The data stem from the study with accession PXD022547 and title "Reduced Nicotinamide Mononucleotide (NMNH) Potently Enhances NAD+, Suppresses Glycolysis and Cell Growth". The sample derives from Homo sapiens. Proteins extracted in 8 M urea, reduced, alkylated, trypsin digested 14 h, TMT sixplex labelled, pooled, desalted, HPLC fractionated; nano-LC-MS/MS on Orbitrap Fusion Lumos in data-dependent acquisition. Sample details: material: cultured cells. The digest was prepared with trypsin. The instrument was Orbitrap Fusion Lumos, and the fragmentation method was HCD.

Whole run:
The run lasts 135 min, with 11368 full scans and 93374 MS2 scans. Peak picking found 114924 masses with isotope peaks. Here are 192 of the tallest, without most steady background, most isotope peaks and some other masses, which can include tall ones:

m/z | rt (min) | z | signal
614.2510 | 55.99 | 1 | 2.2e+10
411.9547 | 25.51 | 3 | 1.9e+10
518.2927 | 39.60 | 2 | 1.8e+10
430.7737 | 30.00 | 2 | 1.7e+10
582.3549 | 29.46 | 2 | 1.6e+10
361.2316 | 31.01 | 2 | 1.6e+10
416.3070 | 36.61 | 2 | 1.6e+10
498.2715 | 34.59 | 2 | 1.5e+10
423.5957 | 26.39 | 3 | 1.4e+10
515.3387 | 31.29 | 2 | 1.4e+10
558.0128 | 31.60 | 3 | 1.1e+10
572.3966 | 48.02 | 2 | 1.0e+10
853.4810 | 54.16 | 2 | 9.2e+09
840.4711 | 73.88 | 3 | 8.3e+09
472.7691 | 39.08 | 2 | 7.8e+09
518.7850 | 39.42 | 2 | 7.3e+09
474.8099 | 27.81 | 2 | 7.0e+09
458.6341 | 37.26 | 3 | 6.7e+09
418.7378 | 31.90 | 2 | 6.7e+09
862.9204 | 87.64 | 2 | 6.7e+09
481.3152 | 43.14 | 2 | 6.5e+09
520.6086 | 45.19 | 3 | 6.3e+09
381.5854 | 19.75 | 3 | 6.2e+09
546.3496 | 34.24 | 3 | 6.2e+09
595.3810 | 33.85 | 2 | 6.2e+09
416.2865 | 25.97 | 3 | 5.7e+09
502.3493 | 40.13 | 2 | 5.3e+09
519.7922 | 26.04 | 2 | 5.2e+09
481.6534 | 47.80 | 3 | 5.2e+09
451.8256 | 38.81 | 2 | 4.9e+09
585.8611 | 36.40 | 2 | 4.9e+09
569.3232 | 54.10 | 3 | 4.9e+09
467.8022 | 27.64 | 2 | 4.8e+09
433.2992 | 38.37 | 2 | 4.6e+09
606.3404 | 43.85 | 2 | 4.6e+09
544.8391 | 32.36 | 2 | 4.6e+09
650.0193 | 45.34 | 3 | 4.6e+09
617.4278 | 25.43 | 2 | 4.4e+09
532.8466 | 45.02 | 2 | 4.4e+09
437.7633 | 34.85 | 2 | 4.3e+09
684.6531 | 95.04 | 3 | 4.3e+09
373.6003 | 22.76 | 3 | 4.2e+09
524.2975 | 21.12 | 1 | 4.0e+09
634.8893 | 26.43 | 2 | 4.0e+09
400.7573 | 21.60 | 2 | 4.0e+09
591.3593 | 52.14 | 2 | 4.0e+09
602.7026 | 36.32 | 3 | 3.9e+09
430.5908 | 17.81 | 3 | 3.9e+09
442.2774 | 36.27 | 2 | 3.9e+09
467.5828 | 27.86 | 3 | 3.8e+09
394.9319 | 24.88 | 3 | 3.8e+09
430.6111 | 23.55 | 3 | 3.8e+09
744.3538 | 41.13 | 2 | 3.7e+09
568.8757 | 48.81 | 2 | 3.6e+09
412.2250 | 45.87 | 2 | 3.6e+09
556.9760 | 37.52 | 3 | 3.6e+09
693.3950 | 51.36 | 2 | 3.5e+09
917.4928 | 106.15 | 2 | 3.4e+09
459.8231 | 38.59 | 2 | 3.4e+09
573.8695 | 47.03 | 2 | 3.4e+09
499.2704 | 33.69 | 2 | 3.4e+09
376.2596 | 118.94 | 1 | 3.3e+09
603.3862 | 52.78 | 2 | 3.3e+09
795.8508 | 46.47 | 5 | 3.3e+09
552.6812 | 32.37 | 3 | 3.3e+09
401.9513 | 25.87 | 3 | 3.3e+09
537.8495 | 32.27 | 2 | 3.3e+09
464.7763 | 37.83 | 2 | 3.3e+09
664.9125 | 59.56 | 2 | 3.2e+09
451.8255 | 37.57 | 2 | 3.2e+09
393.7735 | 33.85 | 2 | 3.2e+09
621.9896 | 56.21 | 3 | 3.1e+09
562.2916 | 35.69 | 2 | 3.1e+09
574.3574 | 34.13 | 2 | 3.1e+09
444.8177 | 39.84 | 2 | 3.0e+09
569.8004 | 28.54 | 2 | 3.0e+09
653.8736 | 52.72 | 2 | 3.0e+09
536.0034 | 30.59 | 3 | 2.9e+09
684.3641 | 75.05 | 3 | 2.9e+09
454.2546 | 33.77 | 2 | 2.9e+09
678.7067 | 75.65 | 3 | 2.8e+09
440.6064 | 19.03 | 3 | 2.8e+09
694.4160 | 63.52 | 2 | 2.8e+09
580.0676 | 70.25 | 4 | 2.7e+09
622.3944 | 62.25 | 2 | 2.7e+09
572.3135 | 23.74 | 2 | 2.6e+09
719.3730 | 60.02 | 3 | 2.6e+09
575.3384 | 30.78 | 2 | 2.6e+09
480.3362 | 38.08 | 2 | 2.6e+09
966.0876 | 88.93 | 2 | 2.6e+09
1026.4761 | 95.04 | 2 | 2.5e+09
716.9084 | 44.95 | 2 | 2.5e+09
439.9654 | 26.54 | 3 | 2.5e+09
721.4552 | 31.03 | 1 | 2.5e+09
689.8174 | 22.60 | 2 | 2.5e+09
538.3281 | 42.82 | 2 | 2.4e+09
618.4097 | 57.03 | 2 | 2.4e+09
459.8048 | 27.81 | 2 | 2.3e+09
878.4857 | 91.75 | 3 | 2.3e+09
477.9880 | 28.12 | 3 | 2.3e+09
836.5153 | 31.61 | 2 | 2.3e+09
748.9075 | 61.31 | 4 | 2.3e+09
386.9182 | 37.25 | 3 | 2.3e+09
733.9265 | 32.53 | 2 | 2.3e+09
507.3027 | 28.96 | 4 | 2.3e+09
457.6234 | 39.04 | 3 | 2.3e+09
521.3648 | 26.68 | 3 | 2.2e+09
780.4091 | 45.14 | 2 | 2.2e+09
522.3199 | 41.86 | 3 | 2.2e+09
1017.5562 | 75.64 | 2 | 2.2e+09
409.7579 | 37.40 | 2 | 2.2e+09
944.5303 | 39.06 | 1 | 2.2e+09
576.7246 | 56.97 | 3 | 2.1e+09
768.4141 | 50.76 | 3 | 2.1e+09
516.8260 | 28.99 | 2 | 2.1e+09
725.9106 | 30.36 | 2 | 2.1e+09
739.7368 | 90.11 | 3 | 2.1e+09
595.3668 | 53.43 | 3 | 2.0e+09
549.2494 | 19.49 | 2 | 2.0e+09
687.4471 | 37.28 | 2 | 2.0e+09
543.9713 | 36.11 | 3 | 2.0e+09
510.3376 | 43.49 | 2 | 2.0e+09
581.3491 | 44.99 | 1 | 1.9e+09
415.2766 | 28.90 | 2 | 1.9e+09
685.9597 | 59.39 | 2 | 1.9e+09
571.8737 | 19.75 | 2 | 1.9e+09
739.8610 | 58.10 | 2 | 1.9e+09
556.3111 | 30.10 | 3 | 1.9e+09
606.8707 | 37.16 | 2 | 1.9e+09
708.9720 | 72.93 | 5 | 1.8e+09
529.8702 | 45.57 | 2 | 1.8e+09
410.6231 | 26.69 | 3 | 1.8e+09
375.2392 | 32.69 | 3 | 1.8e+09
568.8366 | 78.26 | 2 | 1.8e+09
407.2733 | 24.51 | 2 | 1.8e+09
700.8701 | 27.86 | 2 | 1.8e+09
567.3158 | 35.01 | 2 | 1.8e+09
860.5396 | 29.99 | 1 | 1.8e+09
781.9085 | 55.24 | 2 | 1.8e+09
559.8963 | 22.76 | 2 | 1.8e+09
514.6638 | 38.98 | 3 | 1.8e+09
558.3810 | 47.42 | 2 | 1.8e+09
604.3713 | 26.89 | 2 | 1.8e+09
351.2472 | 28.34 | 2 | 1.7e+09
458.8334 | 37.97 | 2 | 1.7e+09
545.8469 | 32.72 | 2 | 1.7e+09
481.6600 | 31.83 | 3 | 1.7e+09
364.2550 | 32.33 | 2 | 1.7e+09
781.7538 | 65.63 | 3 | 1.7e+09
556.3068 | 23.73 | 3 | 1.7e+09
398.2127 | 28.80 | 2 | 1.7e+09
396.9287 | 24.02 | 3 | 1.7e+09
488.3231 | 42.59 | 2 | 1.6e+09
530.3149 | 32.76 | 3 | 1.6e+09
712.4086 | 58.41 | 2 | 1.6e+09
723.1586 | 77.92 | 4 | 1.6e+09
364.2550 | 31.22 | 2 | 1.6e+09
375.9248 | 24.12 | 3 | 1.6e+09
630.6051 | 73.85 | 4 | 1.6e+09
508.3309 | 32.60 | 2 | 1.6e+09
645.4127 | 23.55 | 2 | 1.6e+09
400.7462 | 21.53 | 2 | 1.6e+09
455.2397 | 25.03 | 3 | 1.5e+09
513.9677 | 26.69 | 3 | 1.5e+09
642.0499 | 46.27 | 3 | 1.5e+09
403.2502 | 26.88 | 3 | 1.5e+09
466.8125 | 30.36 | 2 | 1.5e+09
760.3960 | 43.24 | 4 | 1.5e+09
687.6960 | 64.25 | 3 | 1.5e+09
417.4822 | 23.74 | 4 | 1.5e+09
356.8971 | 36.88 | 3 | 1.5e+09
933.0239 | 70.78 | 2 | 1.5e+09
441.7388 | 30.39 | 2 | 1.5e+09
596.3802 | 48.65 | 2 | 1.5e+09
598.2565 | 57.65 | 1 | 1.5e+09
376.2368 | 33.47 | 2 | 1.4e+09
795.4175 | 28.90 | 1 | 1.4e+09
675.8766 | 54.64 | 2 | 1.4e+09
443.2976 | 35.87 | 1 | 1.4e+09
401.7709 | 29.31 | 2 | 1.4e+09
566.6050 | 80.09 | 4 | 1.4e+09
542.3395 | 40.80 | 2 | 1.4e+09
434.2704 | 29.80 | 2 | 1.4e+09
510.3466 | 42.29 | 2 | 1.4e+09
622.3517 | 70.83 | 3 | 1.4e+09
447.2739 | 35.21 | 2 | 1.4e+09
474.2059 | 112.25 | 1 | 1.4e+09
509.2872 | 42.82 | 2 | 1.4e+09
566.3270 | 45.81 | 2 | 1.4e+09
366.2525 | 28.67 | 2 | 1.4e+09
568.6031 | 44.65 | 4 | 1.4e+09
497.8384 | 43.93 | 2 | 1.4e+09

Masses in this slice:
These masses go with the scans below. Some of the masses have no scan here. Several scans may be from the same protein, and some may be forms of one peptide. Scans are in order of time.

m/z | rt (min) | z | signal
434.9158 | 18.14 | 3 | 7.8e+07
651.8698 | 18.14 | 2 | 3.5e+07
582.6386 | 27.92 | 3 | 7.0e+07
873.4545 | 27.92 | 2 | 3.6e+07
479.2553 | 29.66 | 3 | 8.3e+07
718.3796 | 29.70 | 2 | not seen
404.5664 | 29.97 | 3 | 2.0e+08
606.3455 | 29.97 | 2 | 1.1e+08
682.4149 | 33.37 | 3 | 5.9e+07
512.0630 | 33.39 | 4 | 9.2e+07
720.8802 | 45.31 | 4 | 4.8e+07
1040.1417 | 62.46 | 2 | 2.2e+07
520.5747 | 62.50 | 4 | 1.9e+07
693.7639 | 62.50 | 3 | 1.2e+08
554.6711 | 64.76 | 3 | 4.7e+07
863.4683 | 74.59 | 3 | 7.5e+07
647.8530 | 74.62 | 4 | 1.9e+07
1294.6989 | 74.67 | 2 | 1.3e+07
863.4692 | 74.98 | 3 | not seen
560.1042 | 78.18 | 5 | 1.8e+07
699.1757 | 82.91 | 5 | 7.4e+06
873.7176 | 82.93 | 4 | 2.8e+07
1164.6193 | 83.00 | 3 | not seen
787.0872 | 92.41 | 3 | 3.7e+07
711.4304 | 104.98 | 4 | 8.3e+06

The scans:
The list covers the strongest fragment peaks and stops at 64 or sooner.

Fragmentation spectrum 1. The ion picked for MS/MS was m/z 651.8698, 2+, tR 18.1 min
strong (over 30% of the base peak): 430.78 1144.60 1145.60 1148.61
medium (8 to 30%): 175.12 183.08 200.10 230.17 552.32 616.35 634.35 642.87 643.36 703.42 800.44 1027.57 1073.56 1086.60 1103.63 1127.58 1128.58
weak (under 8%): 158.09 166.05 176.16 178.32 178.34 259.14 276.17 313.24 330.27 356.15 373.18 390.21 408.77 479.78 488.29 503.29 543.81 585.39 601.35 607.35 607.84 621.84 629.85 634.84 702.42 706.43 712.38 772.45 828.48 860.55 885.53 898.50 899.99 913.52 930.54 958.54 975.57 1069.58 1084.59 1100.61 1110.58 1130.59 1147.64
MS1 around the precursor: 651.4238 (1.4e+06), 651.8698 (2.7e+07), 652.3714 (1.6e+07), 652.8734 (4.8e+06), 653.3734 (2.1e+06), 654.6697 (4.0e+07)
Ion assignments:
175.12 → y1
276.17 → y2
390.21 → y3
503.29 → y4
860.55 → y5
430.78 → y5^2+
975.57 → y6
488.29 → y6^2+
1103.63 → y7
552.32 → y7^2+
616.35 → y8^2+
200.10 → b2
800.44 → b5
913.52 → b6
1027.57 → b7
158.09 → y1-17
259.14 → y2-17
373.18 → y3-17
958.54 → y6-17
479.78 → y6-17^2+
1086.60 → y7-17
543.81 → y7-17^2+
607.35 → y8-18^2+
607.84 → y8-17^2+
183.08 → b2-17
772.45 → a5
642.87 → p-18^2+
643.36 → p-17^2+
585.39 → internal K(tmt)LN
601.35 → internal QDK(tmt)
230.17 → intact tag
Top candidate: AQQDK(tmt)LNTR 99%

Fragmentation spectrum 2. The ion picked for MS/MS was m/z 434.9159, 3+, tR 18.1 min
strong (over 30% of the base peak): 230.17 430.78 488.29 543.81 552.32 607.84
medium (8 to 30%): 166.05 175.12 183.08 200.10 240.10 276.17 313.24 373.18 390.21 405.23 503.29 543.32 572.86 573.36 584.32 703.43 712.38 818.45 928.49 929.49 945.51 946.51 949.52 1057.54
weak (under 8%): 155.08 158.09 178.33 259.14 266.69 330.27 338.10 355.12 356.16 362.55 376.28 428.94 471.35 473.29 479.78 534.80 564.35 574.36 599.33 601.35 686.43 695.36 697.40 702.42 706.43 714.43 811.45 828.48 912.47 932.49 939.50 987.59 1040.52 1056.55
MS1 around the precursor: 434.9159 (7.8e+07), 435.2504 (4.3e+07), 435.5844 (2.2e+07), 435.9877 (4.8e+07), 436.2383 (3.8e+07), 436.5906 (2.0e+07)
The same neutral mass as scan 1, at another charge and at about the same time. Shared peaks include scan 1's b2, y1, y2, y3, y4, y5^2+, y6^2+ and y7^2+.
Ion assignments:
175.12 → y1
276.17 → y2
390.21 → y3
503.29 → y4
430.78 → y5^2+
488.29 → y6^2+
552.32 → y7^2+
200.10 → b2
158.09 → y1-17
259.14 → y2-17
373.18 → y3-17
479.78 → y6-17^2+
543.32 → y7-18^2+
543.81 → y7-17^2+
607.84 → y8-17^2+
183.08 → b2-17
471.35 → internal K(tmt)L
473.29 → internal DK(tmt)
601.35 → internal QDK(tmt)
714.43 → internal QDK(tmt)L
230.17 → intact tag
Top candidate: AQQDK(tmt)LNTR 99%

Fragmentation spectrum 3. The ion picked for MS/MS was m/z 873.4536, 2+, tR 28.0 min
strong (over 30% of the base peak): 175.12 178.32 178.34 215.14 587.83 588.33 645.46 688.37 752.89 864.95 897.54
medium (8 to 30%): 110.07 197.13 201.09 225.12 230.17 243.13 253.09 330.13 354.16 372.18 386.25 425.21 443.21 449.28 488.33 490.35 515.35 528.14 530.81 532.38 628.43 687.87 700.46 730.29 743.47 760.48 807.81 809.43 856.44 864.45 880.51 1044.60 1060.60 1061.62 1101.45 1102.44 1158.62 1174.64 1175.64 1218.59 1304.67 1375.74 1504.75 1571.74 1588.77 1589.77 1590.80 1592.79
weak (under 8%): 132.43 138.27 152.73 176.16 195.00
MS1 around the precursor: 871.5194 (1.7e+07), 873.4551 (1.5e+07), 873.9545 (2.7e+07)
Ion assignments:
175.12 → y1
532.38 → y2
645.46 → y3
760.48 → y4
897.54 → y5
1060.60 → y6
530.81 → y6^2+
1174.64 → y7
587.83 → y7^2+
687.87 → y9^2+
243.13 → b2
372.18 → b3
443.21 → b4
1101.45 → b9
515.35 → y2-17
628.43 → y3-17
743.47 → y4-17
880.51 → y5-17
225.12 → b2-18
354.16 → b3-18
425.21 → b4-18
215.14 → a2
864.45 → p-18^2+
864.95 → p-17^2+
201.09 → internal EA
253.09 → internal HD
330.13 → internal EAE
110.07 → imm H
230.17 → intact tag
588.33 → y7^2+ M+1
1175.64 → y7 M+1
Top candidate: ELEAENYHDIK(tmt)R 99%

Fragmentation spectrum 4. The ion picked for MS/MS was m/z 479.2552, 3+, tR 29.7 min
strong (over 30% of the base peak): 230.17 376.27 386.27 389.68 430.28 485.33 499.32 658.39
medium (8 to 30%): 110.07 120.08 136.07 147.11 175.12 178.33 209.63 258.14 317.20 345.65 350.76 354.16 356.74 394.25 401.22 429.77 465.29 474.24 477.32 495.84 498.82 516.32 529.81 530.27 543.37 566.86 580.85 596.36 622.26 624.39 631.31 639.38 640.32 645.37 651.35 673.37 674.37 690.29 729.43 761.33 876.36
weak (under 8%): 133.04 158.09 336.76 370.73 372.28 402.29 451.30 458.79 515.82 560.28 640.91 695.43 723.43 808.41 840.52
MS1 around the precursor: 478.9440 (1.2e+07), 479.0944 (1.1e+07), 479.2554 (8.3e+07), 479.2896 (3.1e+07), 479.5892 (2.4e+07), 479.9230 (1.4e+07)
Ion assignments:
175.12 → y1
209.63 → y3^2+
354.16 → y5^2+
389.68 → y6^2+
560.28 → y9^2+
317.20 → b1
430.28 → b2
543.37 → b3
658.39 → b4
729.43 → b5
631.31 → b9^2+
158.09 → y1-17
401.22 → y3-17
530.27 → y4-17
690.29 → y5-17
345.65 → y5-17^2+
761.33 → y6-17
876.36 → y7-17
402.29 → a2
133.04 → imm C(cam)
230.17 → intact tag
Top candidate: (tmt)-SLLDAC(cam)ESRR 99%

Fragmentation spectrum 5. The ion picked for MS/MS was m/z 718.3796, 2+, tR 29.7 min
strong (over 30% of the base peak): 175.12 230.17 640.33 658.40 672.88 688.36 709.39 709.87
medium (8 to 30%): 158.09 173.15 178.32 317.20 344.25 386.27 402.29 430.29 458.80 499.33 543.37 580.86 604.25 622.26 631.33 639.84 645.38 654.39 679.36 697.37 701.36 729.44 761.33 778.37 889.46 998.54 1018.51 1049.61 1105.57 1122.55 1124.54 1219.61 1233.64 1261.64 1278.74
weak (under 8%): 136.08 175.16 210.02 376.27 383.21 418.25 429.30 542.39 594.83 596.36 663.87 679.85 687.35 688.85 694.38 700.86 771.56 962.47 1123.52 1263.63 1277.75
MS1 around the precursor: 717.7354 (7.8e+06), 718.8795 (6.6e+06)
Same neutral mass as scan 4, in a different charge state and at about the same time. Recurring here: that scan's b1, b2, b3, b4, b5, b9^2+ and y1.
Ion assignments:
175.12 → y1
418.25 → y3
778.37 → y6
317.20 → b1
430.29 → b2
543.37 → b3
658.40 → b4
729.44 → b5
889.46 → b6
1018.51 → b7
1261.64 → b9
631.33 → b9^2+
158.09 → y1-17
761.33 → y6-17
402.29 → a2
1233.64 → a9
709.39 → p-18^2+
709.87 → p-17^2+
230.17 → intact tag
Top candidate: (tmt)-SLLDAC(cam)ESRR 99%

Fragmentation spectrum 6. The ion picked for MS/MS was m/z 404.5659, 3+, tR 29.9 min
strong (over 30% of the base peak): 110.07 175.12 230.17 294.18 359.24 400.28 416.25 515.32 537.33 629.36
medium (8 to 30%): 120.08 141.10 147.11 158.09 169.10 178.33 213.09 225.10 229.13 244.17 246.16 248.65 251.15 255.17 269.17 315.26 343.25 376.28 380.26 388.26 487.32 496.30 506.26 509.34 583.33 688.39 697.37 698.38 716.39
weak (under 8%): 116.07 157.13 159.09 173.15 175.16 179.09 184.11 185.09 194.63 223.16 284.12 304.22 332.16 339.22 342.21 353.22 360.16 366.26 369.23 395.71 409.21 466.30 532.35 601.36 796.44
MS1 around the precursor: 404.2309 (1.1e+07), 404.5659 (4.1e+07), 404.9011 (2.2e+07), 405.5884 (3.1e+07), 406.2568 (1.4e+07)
Ion assignments:
175.12 → y1
246.16 → y2
359.24 → y3
496.30 → y4
248.65 → y4^2+
583.33 → y5
697.37 → y6
796.44 → y7
416.25 → b1
515.32 → b2
629.36 → b3
716.39 → b4
158.09 → y1-17
229.13 → y2-17
342.21 → y3-17
698.38 → b4-18
388.26 → a1
487.32 → a2
601.36 → a3
688.39 → a4
223.16 → internal HL-28
225.10 → internal SH
251.15 → internal HL
110.07 → imm H
159.09 → imm W
230.17 → intact tag
Top candidate: (tmt)-WVNSHLAR 99%

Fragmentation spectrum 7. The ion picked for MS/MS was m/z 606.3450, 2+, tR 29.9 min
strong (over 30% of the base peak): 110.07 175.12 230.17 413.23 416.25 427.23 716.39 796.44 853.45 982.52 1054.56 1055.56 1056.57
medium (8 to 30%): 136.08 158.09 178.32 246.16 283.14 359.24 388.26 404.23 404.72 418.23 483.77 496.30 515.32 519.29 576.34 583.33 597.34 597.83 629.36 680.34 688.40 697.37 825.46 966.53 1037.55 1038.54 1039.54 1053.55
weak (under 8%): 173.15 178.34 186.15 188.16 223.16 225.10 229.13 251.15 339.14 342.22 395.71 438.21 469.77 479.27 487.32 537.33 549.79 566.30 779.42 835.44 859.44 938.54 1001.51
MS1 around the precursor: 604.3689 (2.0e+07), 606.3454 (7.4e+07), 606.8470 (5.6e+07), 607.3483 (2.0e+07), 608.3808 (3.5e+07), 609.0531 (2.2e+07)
Same neutral mass as scan 6, at another charge and at about the same time. Recurring here: that scan's b4, y1, y2, y3, y4, y5, y6 and y7.
Ion assignments:
175.12 → y1
246.16 → y2
359.24 → y3
496.30 → y4
583.33 → y5
697.37 → y6
796.44 → y7
416.25 → b1
515.32 → b2
629.36 → b3
716.39 → b4
853.45 → b5
427.23 → b5^2+
966.53 → b6
483.77 → b6^2+
519.29 → b7^2+
158.09 → y1-17
229.13 → y2-17
342.22 → y3-17
479.27 → y4-17
566.30 → y5-17
680.34 → y6-17
779.42 → y7-17
835.44 → b5-18
418.23 → b5-18^2+
388.26 → a1
487.32 → a2
688.40 → a4
825.46 → a5
938.54 → a6
597.34 → p-18^2+
597.83 → p-17^2+
223.16 → internal HL-28
225.10 → internal SH
251.15 → internal HL
339.14 → internal NSH
438.21 → internal VNSH
110.07 → imm H
230.17 → intact tag
Top candidate: (tmt)-WVNSHLAR 99%

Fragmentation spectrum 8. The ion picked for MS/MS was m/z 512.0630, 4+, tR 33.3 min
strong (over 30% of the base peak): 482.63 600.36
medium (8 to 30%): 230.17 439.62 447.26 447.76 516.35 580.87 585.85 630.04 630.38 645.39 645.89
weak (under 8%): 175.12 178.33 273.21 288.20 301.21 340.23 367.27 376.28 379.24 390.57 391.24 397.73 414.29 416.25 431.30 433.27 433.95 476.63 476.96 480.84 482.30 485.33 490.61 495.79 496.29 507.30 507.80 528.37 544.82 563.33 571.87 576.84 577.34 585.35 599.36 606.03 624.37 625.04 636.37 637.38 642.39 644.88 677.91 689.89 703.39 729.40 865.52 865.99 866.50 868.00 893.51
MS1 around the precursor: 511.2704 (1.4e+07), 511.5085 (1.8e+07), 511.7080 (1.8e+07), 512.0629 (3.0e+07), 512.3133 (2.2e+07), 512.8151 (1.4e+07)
Ion assignments:
376.28 → y1
367.27 → y2^2+
431.30 → y3^2+
480.84 → y4^2+
516.35 → y5^2+
580.87 → y6^2+
439.62 → y7^3+
482.63 → y8^3+
301.21 → b1
414.29 → b2
485.33 → b3
600.36 → b4
729.40 → b5
571.87 → y6-18^2+
273.21 → a1
230.17 → intact tag
Top candidate: (tmt)-ALADEREAVQK(tmt)K(tmt) 99%

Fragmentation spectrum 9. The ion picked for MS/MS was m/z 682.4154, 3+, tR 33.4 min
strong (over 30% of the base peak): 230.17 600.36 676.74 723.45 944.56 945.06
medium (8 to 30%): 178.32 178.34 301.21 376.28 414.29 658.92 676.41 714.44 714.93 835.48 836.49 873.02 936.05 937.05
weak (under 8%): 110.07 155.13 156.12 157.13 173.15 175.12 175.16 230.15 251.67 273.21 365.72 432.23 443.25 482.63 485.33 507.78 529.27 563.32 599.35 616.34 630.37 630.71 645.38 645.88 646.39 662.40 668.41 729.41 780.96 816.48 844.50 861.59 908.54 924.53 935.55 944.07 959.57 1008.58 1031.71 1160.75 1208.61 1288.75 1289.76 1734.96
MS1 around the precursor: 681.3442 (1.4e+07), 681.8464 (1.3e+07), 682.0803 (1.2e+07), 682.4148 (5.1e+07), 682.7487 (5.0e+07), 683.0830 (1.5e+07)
Same neutral mass as scan 8, at another charge and at about the same time. The peaks in common include that scan's b1, b2, b3, b4, b5 and y1.
Ion assignments:
376.28 → y1
861.59 → y3
1031.71 → y5
1160.75 → y6
658.92 → y7^2+
723.45 → y8^2+
780.96 → y9^2+
816.48 → y10^2+
873.02 → y11^2+
301.21 → b1
414.29 → b2
485.33 → b3
600.36 → b4
729.41 → b5
443.25 → b6^2+
507.78 → b7^2+
835.48 → b11^2+
714.44 → y8-18^2+
714.93 → y8-17^2+
273.21 → a1
676.41 → p-18^3+
676.74 → p-17^3+
230.17 → intact tag
Top candidate: (tmt)-ALADEREAVQK(tmt)K(tmt) 99%

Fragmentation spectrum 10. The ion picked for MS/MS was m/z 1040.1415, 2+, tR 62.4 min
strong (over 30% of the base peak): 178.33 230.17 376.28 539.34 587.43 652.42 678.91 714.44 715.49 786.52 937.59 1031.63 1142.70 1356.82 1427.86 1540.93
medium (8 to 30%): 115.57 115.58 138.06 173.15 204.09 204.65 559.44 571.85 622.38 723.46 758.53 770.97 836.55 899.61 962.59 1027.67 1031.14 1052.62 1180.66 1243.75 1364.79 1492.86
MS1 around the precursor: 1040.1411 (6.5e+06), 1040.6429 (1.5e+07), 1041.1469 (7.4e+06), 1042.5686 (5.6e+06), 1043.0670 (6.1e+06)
Ion assignments:
376.28 → y1
539.34 → y2
652.42 → y3
723.46 → y4
836.55 → y5
937.59 → y6
1052.62 → y7
1364.79 → y10
1492.86 → y11
587.43 → b1
715.49 → b2
786.52 → b3
899.61 → b4
1027.67 → b5
1142.70 → b6
571.85 → b6^2+
1243.75 → b7
622.38 → b7^2+
1356.82 → b8
678.91 → b8^2+
1427.86 → b9
714.44 → b9^2+
1540.93 → b10
770.97 → b10^2+
559.44 → a1
758.53 → a3
1031.14 → p-18^2+
1031.63 → p-17^2+
230.17 → intact tag
Top candidate: (tmt)-K(tmt)QALQDTLALYK(tmt) 99%

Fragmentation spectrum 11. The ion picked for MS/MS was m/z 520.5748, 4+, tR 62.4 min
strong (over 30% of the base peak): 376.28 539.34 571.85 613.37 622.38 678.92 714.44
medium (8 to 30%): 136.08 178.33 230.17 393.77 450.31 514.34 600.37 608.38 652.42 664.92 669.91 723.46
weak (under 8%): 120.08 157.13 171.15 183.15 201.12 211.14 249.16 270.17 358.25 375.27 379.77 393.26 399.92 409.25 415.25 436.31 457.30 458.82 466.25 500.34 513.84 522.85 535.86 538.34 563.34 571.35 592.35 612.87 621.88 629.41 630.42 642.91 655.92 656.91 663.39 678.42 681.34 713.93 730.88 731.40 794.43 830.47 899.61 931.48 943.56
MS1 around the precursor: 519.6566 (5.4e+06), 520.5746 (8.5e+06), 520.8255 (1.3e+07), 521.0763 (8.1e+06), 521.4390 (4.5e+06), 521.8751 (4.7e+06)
The same neutral mass as scan 10, in a different charge state and at about the same time. Shared peaks include that scan's b6^2+, b7^2+, b8^2+, b9^2+, y1, y2, y3 and y4.
Ion assignments:
376.28 → y1
539.34 → y2
270.17 → y2^2+
652.42 → y3
723.46 → y4
358.25 → b2^2+
393.77 → b3^2+
899.61 → b4
450.31 → b4^2+
514.34 → b5^2+
571.85 → b6^2+
622.38 → b7^2+
678.92 → b8^2+
714.44 → b9^2+
563.34 → b6-17^2+
613.37 → b7-18^2+
669.91 → b8-18^2+
136.08 → imm Y
230.17 → intact tag
Top candidate: (tmt)-K(tmt)QALQDTLALYK(tmt) 99%

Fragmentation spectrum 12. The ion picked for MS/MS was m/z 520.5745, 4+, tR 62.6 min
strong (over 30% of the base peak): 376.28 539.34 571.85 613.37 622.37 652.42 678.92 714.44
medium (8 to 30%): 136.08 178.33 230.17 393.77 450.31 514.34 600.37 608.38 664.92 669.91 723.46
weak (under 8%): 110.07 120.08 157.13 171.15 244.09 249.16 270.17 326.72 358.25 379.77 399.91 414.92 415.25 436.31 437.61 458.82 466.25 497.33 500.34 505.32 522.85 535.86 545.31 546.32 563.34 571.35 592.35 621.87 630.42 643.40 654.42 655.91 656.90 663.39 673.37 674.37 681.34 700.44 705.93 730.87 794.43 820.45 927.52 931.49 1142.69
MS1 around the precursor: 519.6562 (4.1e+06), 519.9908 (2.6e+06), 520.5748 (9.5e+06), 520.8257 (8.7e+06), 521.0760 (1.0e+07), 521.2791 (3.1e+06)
Same neutral mass as scan 10, at another charge and at about the same time. Recurring here: scan 10's b6^2+, b7^2+, b8^2+, b9^2+, y1, y2, y3 and y4.
Ion assignments:
376.28 → y1
539.34 → y2
270.17 → y2^2+
652.42 → y3
326.72 → y3^2+
723.46 → y4
358.25 → b2^2+
393.77 → b3^2+
450.31 → b4^2+
514.34 → b5^2+
1142.69 → b6
571.85 → b6^2+
622.37 → b7^2+
678.92 → b8^2+
714.44 → b9^2+
563.34 → b6-17^2+
613.37 → b7-18^2+
669.91 → b8-18^2+
244.09 → internal QD
136.08 → imm Y
230.17 → intact tag
Top candidate: (tmt)-K(tmt)QALQDTLALYK(tmt) 99%

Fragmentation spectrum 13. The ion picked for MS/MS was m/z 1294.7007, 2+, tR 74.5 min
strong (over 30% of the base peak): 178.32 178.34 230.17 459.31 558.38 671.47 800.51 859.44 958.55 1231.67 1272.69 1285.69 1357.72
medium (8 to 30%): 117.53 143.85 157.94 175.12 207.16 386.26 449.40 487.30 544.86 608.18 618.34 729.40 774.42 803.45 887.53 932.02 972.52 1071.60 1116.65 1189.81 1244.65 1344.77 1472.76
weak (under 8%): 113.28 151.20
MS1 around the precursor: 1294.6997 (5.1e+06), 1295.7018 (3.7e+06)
Ion assignments:
175.12 → y1
487.30 → y4
618.34 → y5
774.42 → y7
958.55 → y9
1244.65 → y12
1357.72 → y13
1472.76 → y14
459.31 → b2
558.38 → b3
671.47 → b4
800.51 → b5
887.53 → b6
1116.65 → b8
1231.67 → b9
1344.77 → b10
1285.69 → p-18^2+
230.17 → intact tag
Top candidate: TK(tmt)VIESTQDLGNDLAGVMALQR 99%

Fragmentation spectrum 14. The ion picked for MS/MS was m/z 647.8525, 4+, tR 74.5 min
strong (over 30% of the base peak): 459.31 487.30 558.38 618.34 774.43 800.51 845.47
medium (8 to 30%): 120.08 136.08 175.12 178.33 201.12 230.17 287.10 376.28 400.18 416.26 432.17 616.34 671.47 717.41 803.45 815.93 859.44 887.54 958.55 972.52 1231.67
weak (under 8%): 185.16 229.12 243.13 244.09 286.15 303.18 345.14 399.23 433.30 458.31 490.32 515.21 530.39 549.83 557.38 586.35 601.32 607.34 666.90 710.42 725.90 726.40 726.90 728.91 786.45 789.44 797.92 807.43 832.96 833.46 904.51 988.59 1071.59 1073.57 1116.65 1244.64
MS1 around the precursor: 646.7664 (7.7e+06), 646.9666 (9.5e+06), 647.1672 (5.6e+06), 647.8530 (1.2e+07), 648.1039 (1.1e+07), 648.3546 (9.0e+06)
The same neutral mass as scan 13, in a different charge state and at about the same time. The peaks in common include scan 13's b8, b9, y1, y4, y5, y7, y9 and y12.
Ion assignments:
175.12 → y1
303.18 → y2
416.26 → y3
487.30 → y4
618.34 → y5
717.41 → y6
774.43 → y7
845.47 → y8
958.55 → y9
1244.64 → y12
459.31 → b2
558.38 → b3
671.47 → b4
800.51 → b5
887.54 → b6
988.59 → b7
1116.65 → b8
1231.67 → b9
616.34 → b9^2+
815.93 → b13^2+
286.15 → y2-17
399.23 → y3-17
601.32 → y5-17
607.34 → b9-18^2+
530.39 → a3
201.12 → internal DL-28
229.12 → internal DL
243.13 → internal IE
244.09 → internal QD
287.10 → internal GND
345.14 → internal TQD
400.18 → internal DLGN
432.17 → internal STQD
230.17 → intact tag
Top candidate: TK(tmt)VIESTQDLGNDLAGVMALQR 99%

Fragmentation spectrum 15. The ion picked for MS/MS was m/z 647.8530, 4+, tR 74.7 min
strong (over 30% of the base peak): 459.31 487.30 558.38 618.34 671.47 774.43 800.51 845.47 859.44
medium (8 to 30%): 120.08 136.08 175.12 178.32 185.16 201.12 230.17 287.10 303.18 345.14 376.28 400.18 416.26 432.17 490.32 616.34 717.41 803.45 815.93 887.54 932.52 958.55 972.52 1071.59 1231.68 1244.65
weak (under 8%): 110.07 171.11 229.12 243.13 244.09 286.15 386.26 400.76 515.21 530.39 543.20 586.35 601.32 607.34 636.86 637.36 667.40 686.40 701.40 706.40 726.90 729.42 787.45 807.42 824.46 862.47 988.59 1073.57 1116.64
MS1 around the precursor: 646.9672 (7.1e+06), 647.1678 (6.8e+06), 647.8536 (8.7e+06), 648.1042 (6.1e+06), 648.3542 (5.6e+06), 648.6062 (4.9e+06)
Same precursor as scan 14 and at about the same time. Recurring here: that scan's y3, y4, y5, y6, y7, y8, y9 and y12.
Ion assignments:
175.12 → y1
303.18 → y2
416.26 → y3
487.30 → y4
618.34 → y5
717.41 → y6
774.43 → y7
845.47 → y8
958.55 → y9
1073.57 → y10
1244.65 → y12
459.31 → b2
558.38 → b3
671.47 → b4
800.51 → b5
400.76 → b5^2+
887.54 → b6
988.59 → b7
1116.64 → b8
1231.68 → b9
616.34 → b9^2+
701.40 → b11^2+
815.93 → b13^2+
286.15 → y2-17
607.34 → b9-18^2+
807.42 → b13-17^2+
530.39 → a3
171.11 → internal LG
201.12 → internal DL-28
229.12 → internal DL
243.13 → internal IE
244.09 → internal QD
287.10 → internal GND
345.14 → internal TQD
400.18 → internal DLGN
432.17 → internal STQD
230.17 → intact tag
Top candidate: TK(tmt)VIESTQDLGNDLAGVMALQR 99%

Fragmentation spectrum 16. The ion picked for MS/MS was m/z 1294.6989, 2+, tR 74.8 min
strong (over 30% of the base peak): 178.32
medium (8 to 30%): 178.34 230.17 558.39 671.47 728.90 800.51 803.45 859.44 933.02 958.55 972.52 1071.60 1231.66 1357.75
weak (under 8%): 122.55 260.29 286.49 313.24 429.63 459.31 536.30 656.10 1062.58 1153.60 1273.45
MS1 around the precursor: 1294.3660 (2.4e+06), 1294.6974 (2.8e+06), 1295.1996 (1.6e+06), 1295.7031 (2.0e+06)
The same neutral mass as scan 15, at another charge and at about the same time. Shared peaks include that scan's b2, b3, b4, b5, b9 and y9.
Ion assignments:
958.55 → y9
1357.75 → y13
459.31 → b2
558.39 → b3
671.47 → b4
800.51 → b5
1231.66 → b9
230.17 → intact tag
Top candidate: TK(tmt)VIESTQDLGNDLAGVMALQR 90%

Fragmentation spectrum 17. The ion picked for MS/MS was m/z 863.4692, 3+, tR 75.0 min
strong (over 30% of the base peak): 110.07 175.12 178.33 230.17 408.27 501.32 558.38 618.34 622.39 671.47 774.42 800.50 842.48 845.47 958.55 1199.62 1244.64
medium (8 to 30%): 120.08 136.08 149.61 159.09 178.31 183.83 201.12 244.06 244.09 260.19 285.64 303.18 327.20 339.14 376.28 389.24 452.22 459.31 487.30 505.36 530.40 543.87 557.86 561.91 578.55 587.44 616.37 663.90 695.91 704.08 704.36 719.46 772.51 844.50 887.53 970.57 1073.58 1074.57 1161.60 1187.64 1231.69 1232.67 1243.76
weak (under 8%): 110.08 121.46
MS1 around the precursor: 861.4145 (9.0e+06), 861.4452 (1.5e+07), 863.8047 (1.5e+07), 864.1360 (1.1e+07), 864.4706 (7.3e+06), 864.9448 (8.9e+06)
The same neutral mass as scan 13, at another charge and at about the same time. Recurring here: that scan's b6, b9, y1, y4, y5, y7, y9 and y12.
Ion assignments:
175.12 → y1
303.18 → y2
487.30 → y4
618.34 → y5
774.42 → y7
845.47 → y8
958.55 → y9
1073.58 → y10
1187.64 → y11
1244.64 → y12
459.31 → b2
558.38 → b3
671.47 → b4
800.50 → b5
887.53 → b6
1231.69 → b9
970.57 → b7-18
530.40 → a3
772.51 → a5
230.17 → intact tag
Top candidate: TK(tmt)VIESTQDLGNDLAGVMALQR 99%

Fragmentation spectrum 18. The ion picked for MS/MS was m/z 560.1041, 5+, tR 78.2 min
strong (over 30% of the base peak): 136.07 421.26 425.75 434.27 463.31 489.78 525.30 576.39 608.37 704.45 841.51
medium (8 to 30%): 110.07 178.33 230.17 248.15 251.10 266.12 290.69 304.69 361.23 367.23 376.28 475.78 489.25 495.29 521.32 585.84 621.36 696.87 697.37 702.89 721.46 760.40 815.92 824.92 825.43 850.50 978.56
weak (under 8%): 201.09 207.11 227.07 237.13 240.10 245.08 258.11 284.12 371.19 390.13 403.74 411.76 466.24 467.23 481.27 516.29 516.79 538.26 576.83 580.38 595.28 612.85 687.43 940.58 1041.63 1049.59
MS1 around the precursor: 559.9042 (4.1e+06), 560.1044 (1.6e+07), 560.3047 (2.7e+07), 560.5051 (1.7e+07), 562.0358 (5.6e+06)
Ion assignments:
376.28 → y1
463.31 → y2
576.39 → y3
704.45 → y4
841.51 → y5
421.26 → y5^2+
940.58 → y6
1041.63 → y7
521.32 → y7^2+
585.84 → y8^2+
621.36 → y9^2+
702.89 → y10^2+
760.40 → y11^2+
824.92 → y12^2+
367.23 → b1
495.29 → b2
248.15 → b2^2+
608.37 → b3
304.69 → b3^2+
721.46 → b4
361.23 → b4^2+
850.50 → b5
425.75 → b5^2+
978.56 → b6
489.78 → b6^2+
1049.59 → b7
525.30 → b7^2+
696.87 → b10^2+
687.43 → y4-17
576.83 → y8-18^2+
612.85 → y9-17^2+
815.92 → y12-18^2+
481.27 → b6-17^2+
516.29 → b7-18^2+
516.79 → b7-17^2+
580.38 → a3
201.09 → internal AE
227.07 → internal ED-18
237.13 → internal VH
240.10 → internal EQ-18
245.08 → internal ED
258.11 → internal EQ
266.12 → internal HQ
371.19 → internal LEQ
466.24 → internal TVHQ
467.23 → internal ETVH
110.07 → imm H
136.07 → imm Y
230.17 → intact tag
697.37 → b10^2+ M+1
825.43 → y12^2+ M+1
Top candidate: (tmt)-HQILEQAVEDYAETVHQLSK(tmt) 99%

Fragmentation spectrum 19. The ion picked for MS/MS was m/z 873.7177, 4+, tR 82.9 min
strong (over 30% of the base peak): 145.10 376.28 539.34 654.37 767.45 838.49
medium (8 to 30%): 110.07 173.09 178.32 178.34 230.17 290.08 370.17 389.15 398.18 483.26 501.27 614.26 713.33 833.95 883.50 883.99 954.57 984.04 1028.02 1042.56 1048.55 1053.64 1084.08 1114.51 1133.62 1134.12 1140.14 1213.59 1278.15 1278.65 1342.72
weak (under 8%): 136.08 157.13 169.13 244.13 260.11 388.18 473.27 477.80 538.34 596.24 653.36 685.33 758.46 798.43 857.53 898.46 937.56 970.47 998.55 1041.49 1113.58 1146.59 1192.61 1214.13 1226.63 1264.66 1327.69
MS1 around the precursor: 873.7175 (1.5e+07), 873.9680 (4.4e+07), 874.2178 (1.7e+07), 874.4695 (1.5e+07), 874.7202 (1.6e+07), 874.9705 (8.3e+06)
Ion assignments:
376.28 → y1
539.34 → y2
654.37 → y3
767.45 → y4
838.49 → y5
937.56 → y6
1226.63 → y8
1140.14 → y16^2+
173.09 → b2
244.13 → b3
388.18 → b5
501.27 → b6
1114.51 → b11
1213.59 → b12
984.04 → b17^2+
1048.55 → b18^2+
1084.08 → b19^2+
1133.62 → b20^2+
1278.15 → b22^2+
1327.69 → b23^2+
370.17 → b5-18
483.26 → b6-18
145.10 → a2
473.27 → a6
260.11 → internal VC(cam)
290.08 → internal C(cam)E
389.15 → internal VC(cam)E
398.18 → internal PYH
614.26 → internal PYHSE
713.33 → internal PYHSEV
110.07 → imm H
136.08 → imm Y
230.17 → intact tag
1134.12 → b20^2+ M+1
1278.65 → b22^2+ M+1
Top candidate: TAASGIPYHSEVPVSLK(tmt)EAVC(cam)EVALDYK(tmt) 99%

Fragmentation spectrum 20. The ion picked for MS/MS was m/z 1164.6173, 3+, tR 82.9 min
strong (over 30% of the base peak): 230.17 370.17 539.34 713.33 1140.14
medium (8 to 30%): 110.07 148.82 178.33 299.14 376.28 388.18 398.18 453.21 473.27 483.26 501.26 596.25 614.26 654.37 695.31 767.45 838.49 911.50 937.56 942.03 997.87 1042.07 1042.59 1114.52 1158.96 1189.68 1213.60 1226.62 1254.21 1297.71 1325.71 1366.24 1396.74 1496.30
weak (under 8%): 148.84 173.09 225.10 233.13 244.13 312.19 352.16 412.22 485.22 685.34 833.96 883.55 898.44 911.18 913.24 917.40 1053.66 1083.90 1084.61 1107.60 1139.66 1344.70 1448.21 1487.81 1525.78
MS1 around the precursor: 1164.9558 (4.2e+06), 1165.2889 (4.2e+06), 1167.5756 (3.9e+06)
Same neutral mass as scan 19, at another charge and at about the same time. Recurring here: scan 19's y1, y2, y3, y4, y5, y6, y8 and y16^2+.
Ion assignments:
376.28 → y1
539.34 → y2
654.37 → y3
767.45 → y4
838.49 → y5
937.56 → y6
1226.62 → y8
1325.71 → y9
1396.74 → y10
1525.78 → y11
942.03 → y12^2+
1042.07 → y14^2+
1140.14 → y16^2+
1189.68 → y17^2+
1254.21 → y18^2+
1297.71 → y19^2+
1366.24 → y20^2+
1496.30 → y22^2+
173.09 → b2
244.13 → b3
388.18 → b5
501.26 → b6
898.44 → b9
1114.52 → b11
1213.60 → b12
370.17 → b5-18
483.26 → b6-18
473.27 → a6
1158.96 → p-17^3+
225.10 → internal HS
398.18 → internal PYH
453.21 → internal HSEV
485.22 → internal PYHS
614.26 → internal PYHSE
713.33 → internal PYHSEV
883.55 → internal PVSLK(tmt)E
110.07 → imm H
230.17 → intact tag
Top candidate: TAASGIPYHSEVPVSLK(tmt)EAVC(cam)EVALDYK(tmt) 99%

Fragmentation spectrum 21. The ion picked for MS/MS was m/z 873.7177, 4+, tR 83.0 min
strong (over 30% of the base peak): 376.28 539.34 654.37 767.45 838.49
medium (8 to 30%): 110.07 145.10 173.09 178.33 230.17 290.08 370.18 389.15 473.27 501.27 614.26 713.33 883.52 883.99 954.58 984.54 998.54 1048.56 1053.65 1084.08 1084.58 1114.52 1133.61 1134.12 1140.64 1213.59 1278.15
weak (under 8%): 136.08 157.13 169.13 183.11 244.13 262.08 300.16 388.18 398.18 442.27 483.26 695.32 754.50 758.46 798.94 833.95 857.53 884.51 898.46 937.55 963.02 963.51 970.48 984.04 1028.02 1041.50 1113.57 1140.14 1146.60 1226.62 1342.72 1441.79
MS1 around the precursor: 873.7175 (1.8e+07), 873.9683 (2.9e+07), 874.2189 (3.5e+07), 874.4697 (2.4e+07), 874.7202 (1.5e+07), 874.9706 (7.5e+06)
The same precursor as scan 19 and at about the same time. Shared peaks include that scan's y1, y2, y3, y4, y5, y6, y8 and y16^2+.
Ion assignments:
376.28 → y1
539.34 → y2
654.37 → y3
767.45 → y4
838.49 → y5
937.55 → y6
1226.62 → y8
1140.14 → y16^2+
173.09 → b2
244.13 → b3
388.18 → b5
501.27 → b6
1114.52 → b11
1213.59 → b12
984.04 → b17^2+
1048.56 → b18^2+
1084.08 → b19^2+
1133.61 → b20^2+
1278.15 → b22^2+
370.18 → b5-18
483.26 → b6-18
145.10 → a2
473.27 → a6
262.08 → internal C(cam)E-28
290.08 → internal C(cam)E
300.16 → internal EAV
389.15 → internal VC(cam)E
398.18 → internal PYH
614.26 → internal PYHSE
713.33 → internal PYHSEV
754.50 → internal PVSLK(tmt)
110.07 → imm H
136.08 → imm Y
230.17 → intact tag
984.54 → b17^2+ M+1
1084.58 → b19^2+ M+1
1134.12 → b20^2+ M+1
Top candidate: TAASGIPYHSEVPVSLK(tmt)EAVC(cam)EVALDYK(tmt) 99%

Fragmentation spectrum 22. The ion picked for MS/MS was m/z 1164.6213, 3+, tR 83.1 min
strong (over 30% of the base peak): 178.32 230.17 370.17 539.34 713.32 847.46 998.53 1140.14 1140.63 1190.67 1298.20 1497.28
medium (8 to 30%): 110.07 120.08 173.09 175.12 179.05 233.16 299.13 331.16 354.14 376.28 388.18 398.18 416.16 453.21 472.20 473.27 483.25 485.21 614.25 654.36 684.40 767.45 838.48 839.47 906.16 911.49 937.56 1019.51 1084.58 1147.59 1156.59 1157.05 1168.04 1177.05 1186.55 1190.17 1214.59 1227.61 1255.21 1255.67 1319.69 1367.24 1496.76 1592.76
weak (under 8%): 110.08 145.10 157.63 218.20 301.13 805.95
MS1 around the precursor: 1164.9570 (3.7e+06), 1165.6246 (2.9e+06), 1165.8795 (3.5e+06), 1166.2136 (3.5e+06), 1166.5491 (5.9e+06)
Same neutral mass as scan 19, in a different charge state and at about the same time. Shared peaks include scan 19's b5, y1, y2, y3, y4, y5, y6 and y16^2+.
Ion assignments:
376.28 → y1
539.34 → y2
654.36 → y3
767.45 → y4
838.48 → y5
937.56 → y6
1140.14 → y16^2+
173.09 → b2
331.16 → b4
388.18 → b5
370.17 → b5-18
483.25 → b6-18
145.10 → a2
398.18 → internal PYH
453.21 → internal HSEV
485.21 → internal PYHS
614.25 → internal PYHSE
713.32 → internal PYHSEV
110.07 → imm H
230.17 → intact tag
Top candidate: TAASGIPYHSEVPVSLK(tmt)EAVC(cam)EVALDYK(tmt) 90%

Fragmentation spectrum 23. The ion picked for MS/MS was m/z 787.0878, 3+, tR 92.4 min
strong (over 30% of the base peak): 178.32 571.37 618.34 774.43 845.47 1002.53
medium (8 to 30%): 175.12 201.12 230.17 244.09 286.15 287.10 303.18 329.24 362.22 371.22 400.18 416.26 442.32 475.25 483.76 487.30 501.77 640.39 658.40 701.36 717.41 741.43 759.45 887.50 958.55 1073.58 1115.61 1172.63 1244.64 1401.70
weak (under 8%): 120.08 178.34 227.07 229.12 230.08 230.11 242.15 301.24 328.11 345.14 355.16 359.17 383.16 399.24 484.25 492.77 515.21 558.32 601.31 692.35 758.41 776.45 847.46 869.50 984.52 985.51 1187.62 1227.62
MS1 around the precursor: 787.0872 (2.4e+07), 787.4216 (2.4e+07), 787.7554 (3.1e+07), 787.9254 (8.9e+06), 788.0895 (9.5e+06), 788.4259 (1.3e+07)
Relative to scan 14, this peptide measures about 229.14 Da lighter. Shared peaks include scan 14's y3, y4, y5, y6, y7, y8, y9 and y12. Shifted by that mass: scan 14's b3 to 329.24 (b1 here), b4 to 442.32 (b2 here), b5 to 571.37 (b3 here), b6 to 658.40 (b4 here), b7 to 759.45 (b5 here).
Ion assignments:
175.12 → y1
303.18 → y2
416.26 → y3
487.30 → y4
618.34 → y5
717.41 → y6
774.43 → y7
845.47 → y8
958.55 → y9
1073.58 → y10
1187.62 → y11
1244.64 → y12
329.24 → b1
442.32 → b2
571.37 → b3
658.40 → b4
759.45 → b5
887.50 → b6
1002.53 → b7
1115.61 → b8
1172.63 → b9
1401.70 → b11
286.15 → y2-17
399.24 → y3-17
601.31 → y5-17
1227.62 → y12-17
640.39 → b4-18
741.43 → b5-18
869.50 → b6-18
984.52 → b7-18
985.51 → b7-17
301.24 → a1
201.12 → internal DL-28
229.12 → internal DL
230.08 → internal ND
230.11 → internal TQ
242.15 → internal LQ
244.09 → internal QD
287.10 → internal GND
345.14 → internal TQD
359.17 → internal AGVM
400.18 → internal DLGN
230.17 → intact tag
Top candidate: (tmt)-VIESTQDLGNDLAGVMALQR 99%

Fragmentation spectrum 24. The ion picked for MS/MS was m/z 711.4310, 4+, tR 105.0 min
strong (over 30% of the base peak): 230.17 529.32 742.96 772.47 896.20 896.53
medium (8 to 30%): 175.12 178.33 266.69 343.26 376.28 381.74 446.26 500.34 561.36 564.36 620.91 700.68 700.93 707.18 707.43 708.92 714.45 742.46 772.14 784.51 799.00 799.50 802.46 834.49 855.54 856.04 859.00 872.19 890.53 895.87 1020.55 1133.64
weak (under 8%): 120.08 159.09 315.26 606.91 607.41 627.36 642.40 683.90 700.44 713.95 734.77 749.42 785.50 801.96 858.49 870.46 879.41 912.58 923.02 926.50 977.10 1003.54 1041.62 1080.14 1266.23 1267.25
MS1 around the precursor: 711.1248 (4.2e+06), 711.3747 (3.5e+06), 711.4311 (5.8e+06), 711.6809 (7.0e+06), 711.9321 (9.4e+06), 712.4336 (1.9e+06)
Ion assignments:
175.12 → y1
266.69 → y2^2+
381.74 → y4^2+
446.26 → y5^2+
1020.55 → y6
1133.64 → y7
708.92 → y10^2+
801.96 → y11^2+
858.49 → y12^2+
772.14 → y15^3+
343.26 → b1
529.32 → b3
642.40 → b4
500.34 → b5^2+
564.36 → b6^2+
620.91 → b7^2+
713.95 → b8^2+
742.46 → b9^2+
799.00 → b10^2+
855.54 → b11^2+
315.26 → a1
707.18 → p-17^4+
159.09 → imm W
230.17 → intact tag
707.43 → p-17^4+ M+1
742.96 → b9^2+ M+1
799.50 → b10^2+ M+1
856.04 → b11^2+ M+1
859.00 → y12^2+ M+1
Top candidate: (tmt)-LADLK(tmt)QLWGLLIEETEK(tmt)R 99%

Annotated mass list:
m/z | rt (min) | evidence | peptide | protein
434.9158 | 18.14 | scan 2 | AQQDK(tmt)LNTR | SPTBN1
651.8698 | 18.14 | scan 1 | AQQDK(tmt)LNTR | SPTBN1
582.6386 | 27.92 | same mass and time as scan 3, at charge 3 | ELEAENYHDIK(tmt)R | SPTBN1
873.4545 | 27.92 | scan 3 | ELEAENYHDIK(tmt)R | SPTBN1
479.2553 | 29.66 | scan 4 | (tmt)-SLLDAC(cam)ESRR | SPTBN1
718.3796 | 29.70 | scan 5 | (tmt)-SLLDAC(cam)ESRR | SPTBN1
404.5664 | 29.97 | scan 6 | (tmt)-WVNSHLAR | SPTBN1 (or a close relative)
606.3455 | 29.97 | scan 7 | (tmt)-WVNSHLAR | SPTBN1 (or a close relative)
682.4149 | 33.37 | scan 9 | (tmt)-ALADEREAVQK(tmt)K(tmt) | SPTBN1 (or a close relative)
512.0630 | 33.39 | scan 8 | (tmt)-ALADEREAVQK(tmt)K(tmt) | SPTBN1 (or a close relative)
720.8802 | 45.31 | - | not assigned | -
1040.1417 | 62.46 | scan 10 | (tmt)-K(tmt)QALQDTLALYK(tmt) | SPTBN1
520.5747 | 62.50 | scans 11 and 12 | (tmt)-K(tmt)QALQDTLALYK(tmt) | SPTBN1
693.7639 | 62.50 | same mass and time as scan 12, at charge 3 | (tmt)-K(tmt)QALQDTLALYK(tmt) | SPTBN1
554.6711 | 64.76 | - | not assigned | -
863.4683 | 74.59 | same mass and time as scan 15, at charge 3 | TK(tmt)VIESTQDLGNDLAGVMALQR | SPTBN1
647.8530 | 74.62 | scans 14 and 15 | TK(tmt)VIESTQDLGNDLAGVMALQR | SPTBN1
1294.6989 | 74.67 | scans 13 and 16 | TK(tmt)VIESTQDLGNDLAGVMALQR | SPTBN1
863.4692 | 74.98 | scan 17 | TK(tmt)VIESTQDLGNDLAGVMALQR | SPTBN1
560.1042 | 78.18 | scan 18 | (tmt)-HQILEQAVEDYAETVHQLSK(tmt) | SPTBN1
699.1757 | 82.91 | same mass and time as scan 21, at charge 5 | TAASGIPYHSEVPVSLK(tmt)EAVC(cam)EVALDYK(tmt) | SPTBN1
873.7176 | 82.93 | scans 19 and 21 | TAASGIPYHSEVPVSLK(tmt)EAVC(cam)EVALDYK(tmt) | SPTBN1
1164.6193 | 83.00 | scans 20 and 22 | TAASGIPYHSEVPVSLK(tmt)EAVC(cam)EVALDYK(tmt) | SPTBN1
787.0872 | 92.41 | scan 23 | (tmt)-VIESTQDLGNDLAGVMALQR | SPTBN1
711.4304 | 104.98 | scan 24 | (tmt)-LADLK(tmt)QLWGLLIEETEK(tmt)R | SPTBN1

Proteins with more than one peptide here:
- Scans 1, 2, 3, 4, 5, 6, 7, 8, 9, 10, 11, 12, 13, 14, 15, 16, 17, 18, 19, 20, 21, 22, 23 and 24: 11 peptides of Spectrin beta chain, non-erythrocytic 1 (SPTBN1, Q01082). These scans cover residues 47-58, 63-70, 487-498, 842-853, 928-936, 975-996, 1567-1584, 1634-1653, 1895-1904 and 2242-2269 of its 2364 residues. 2 of the peptides could also come from a close relative.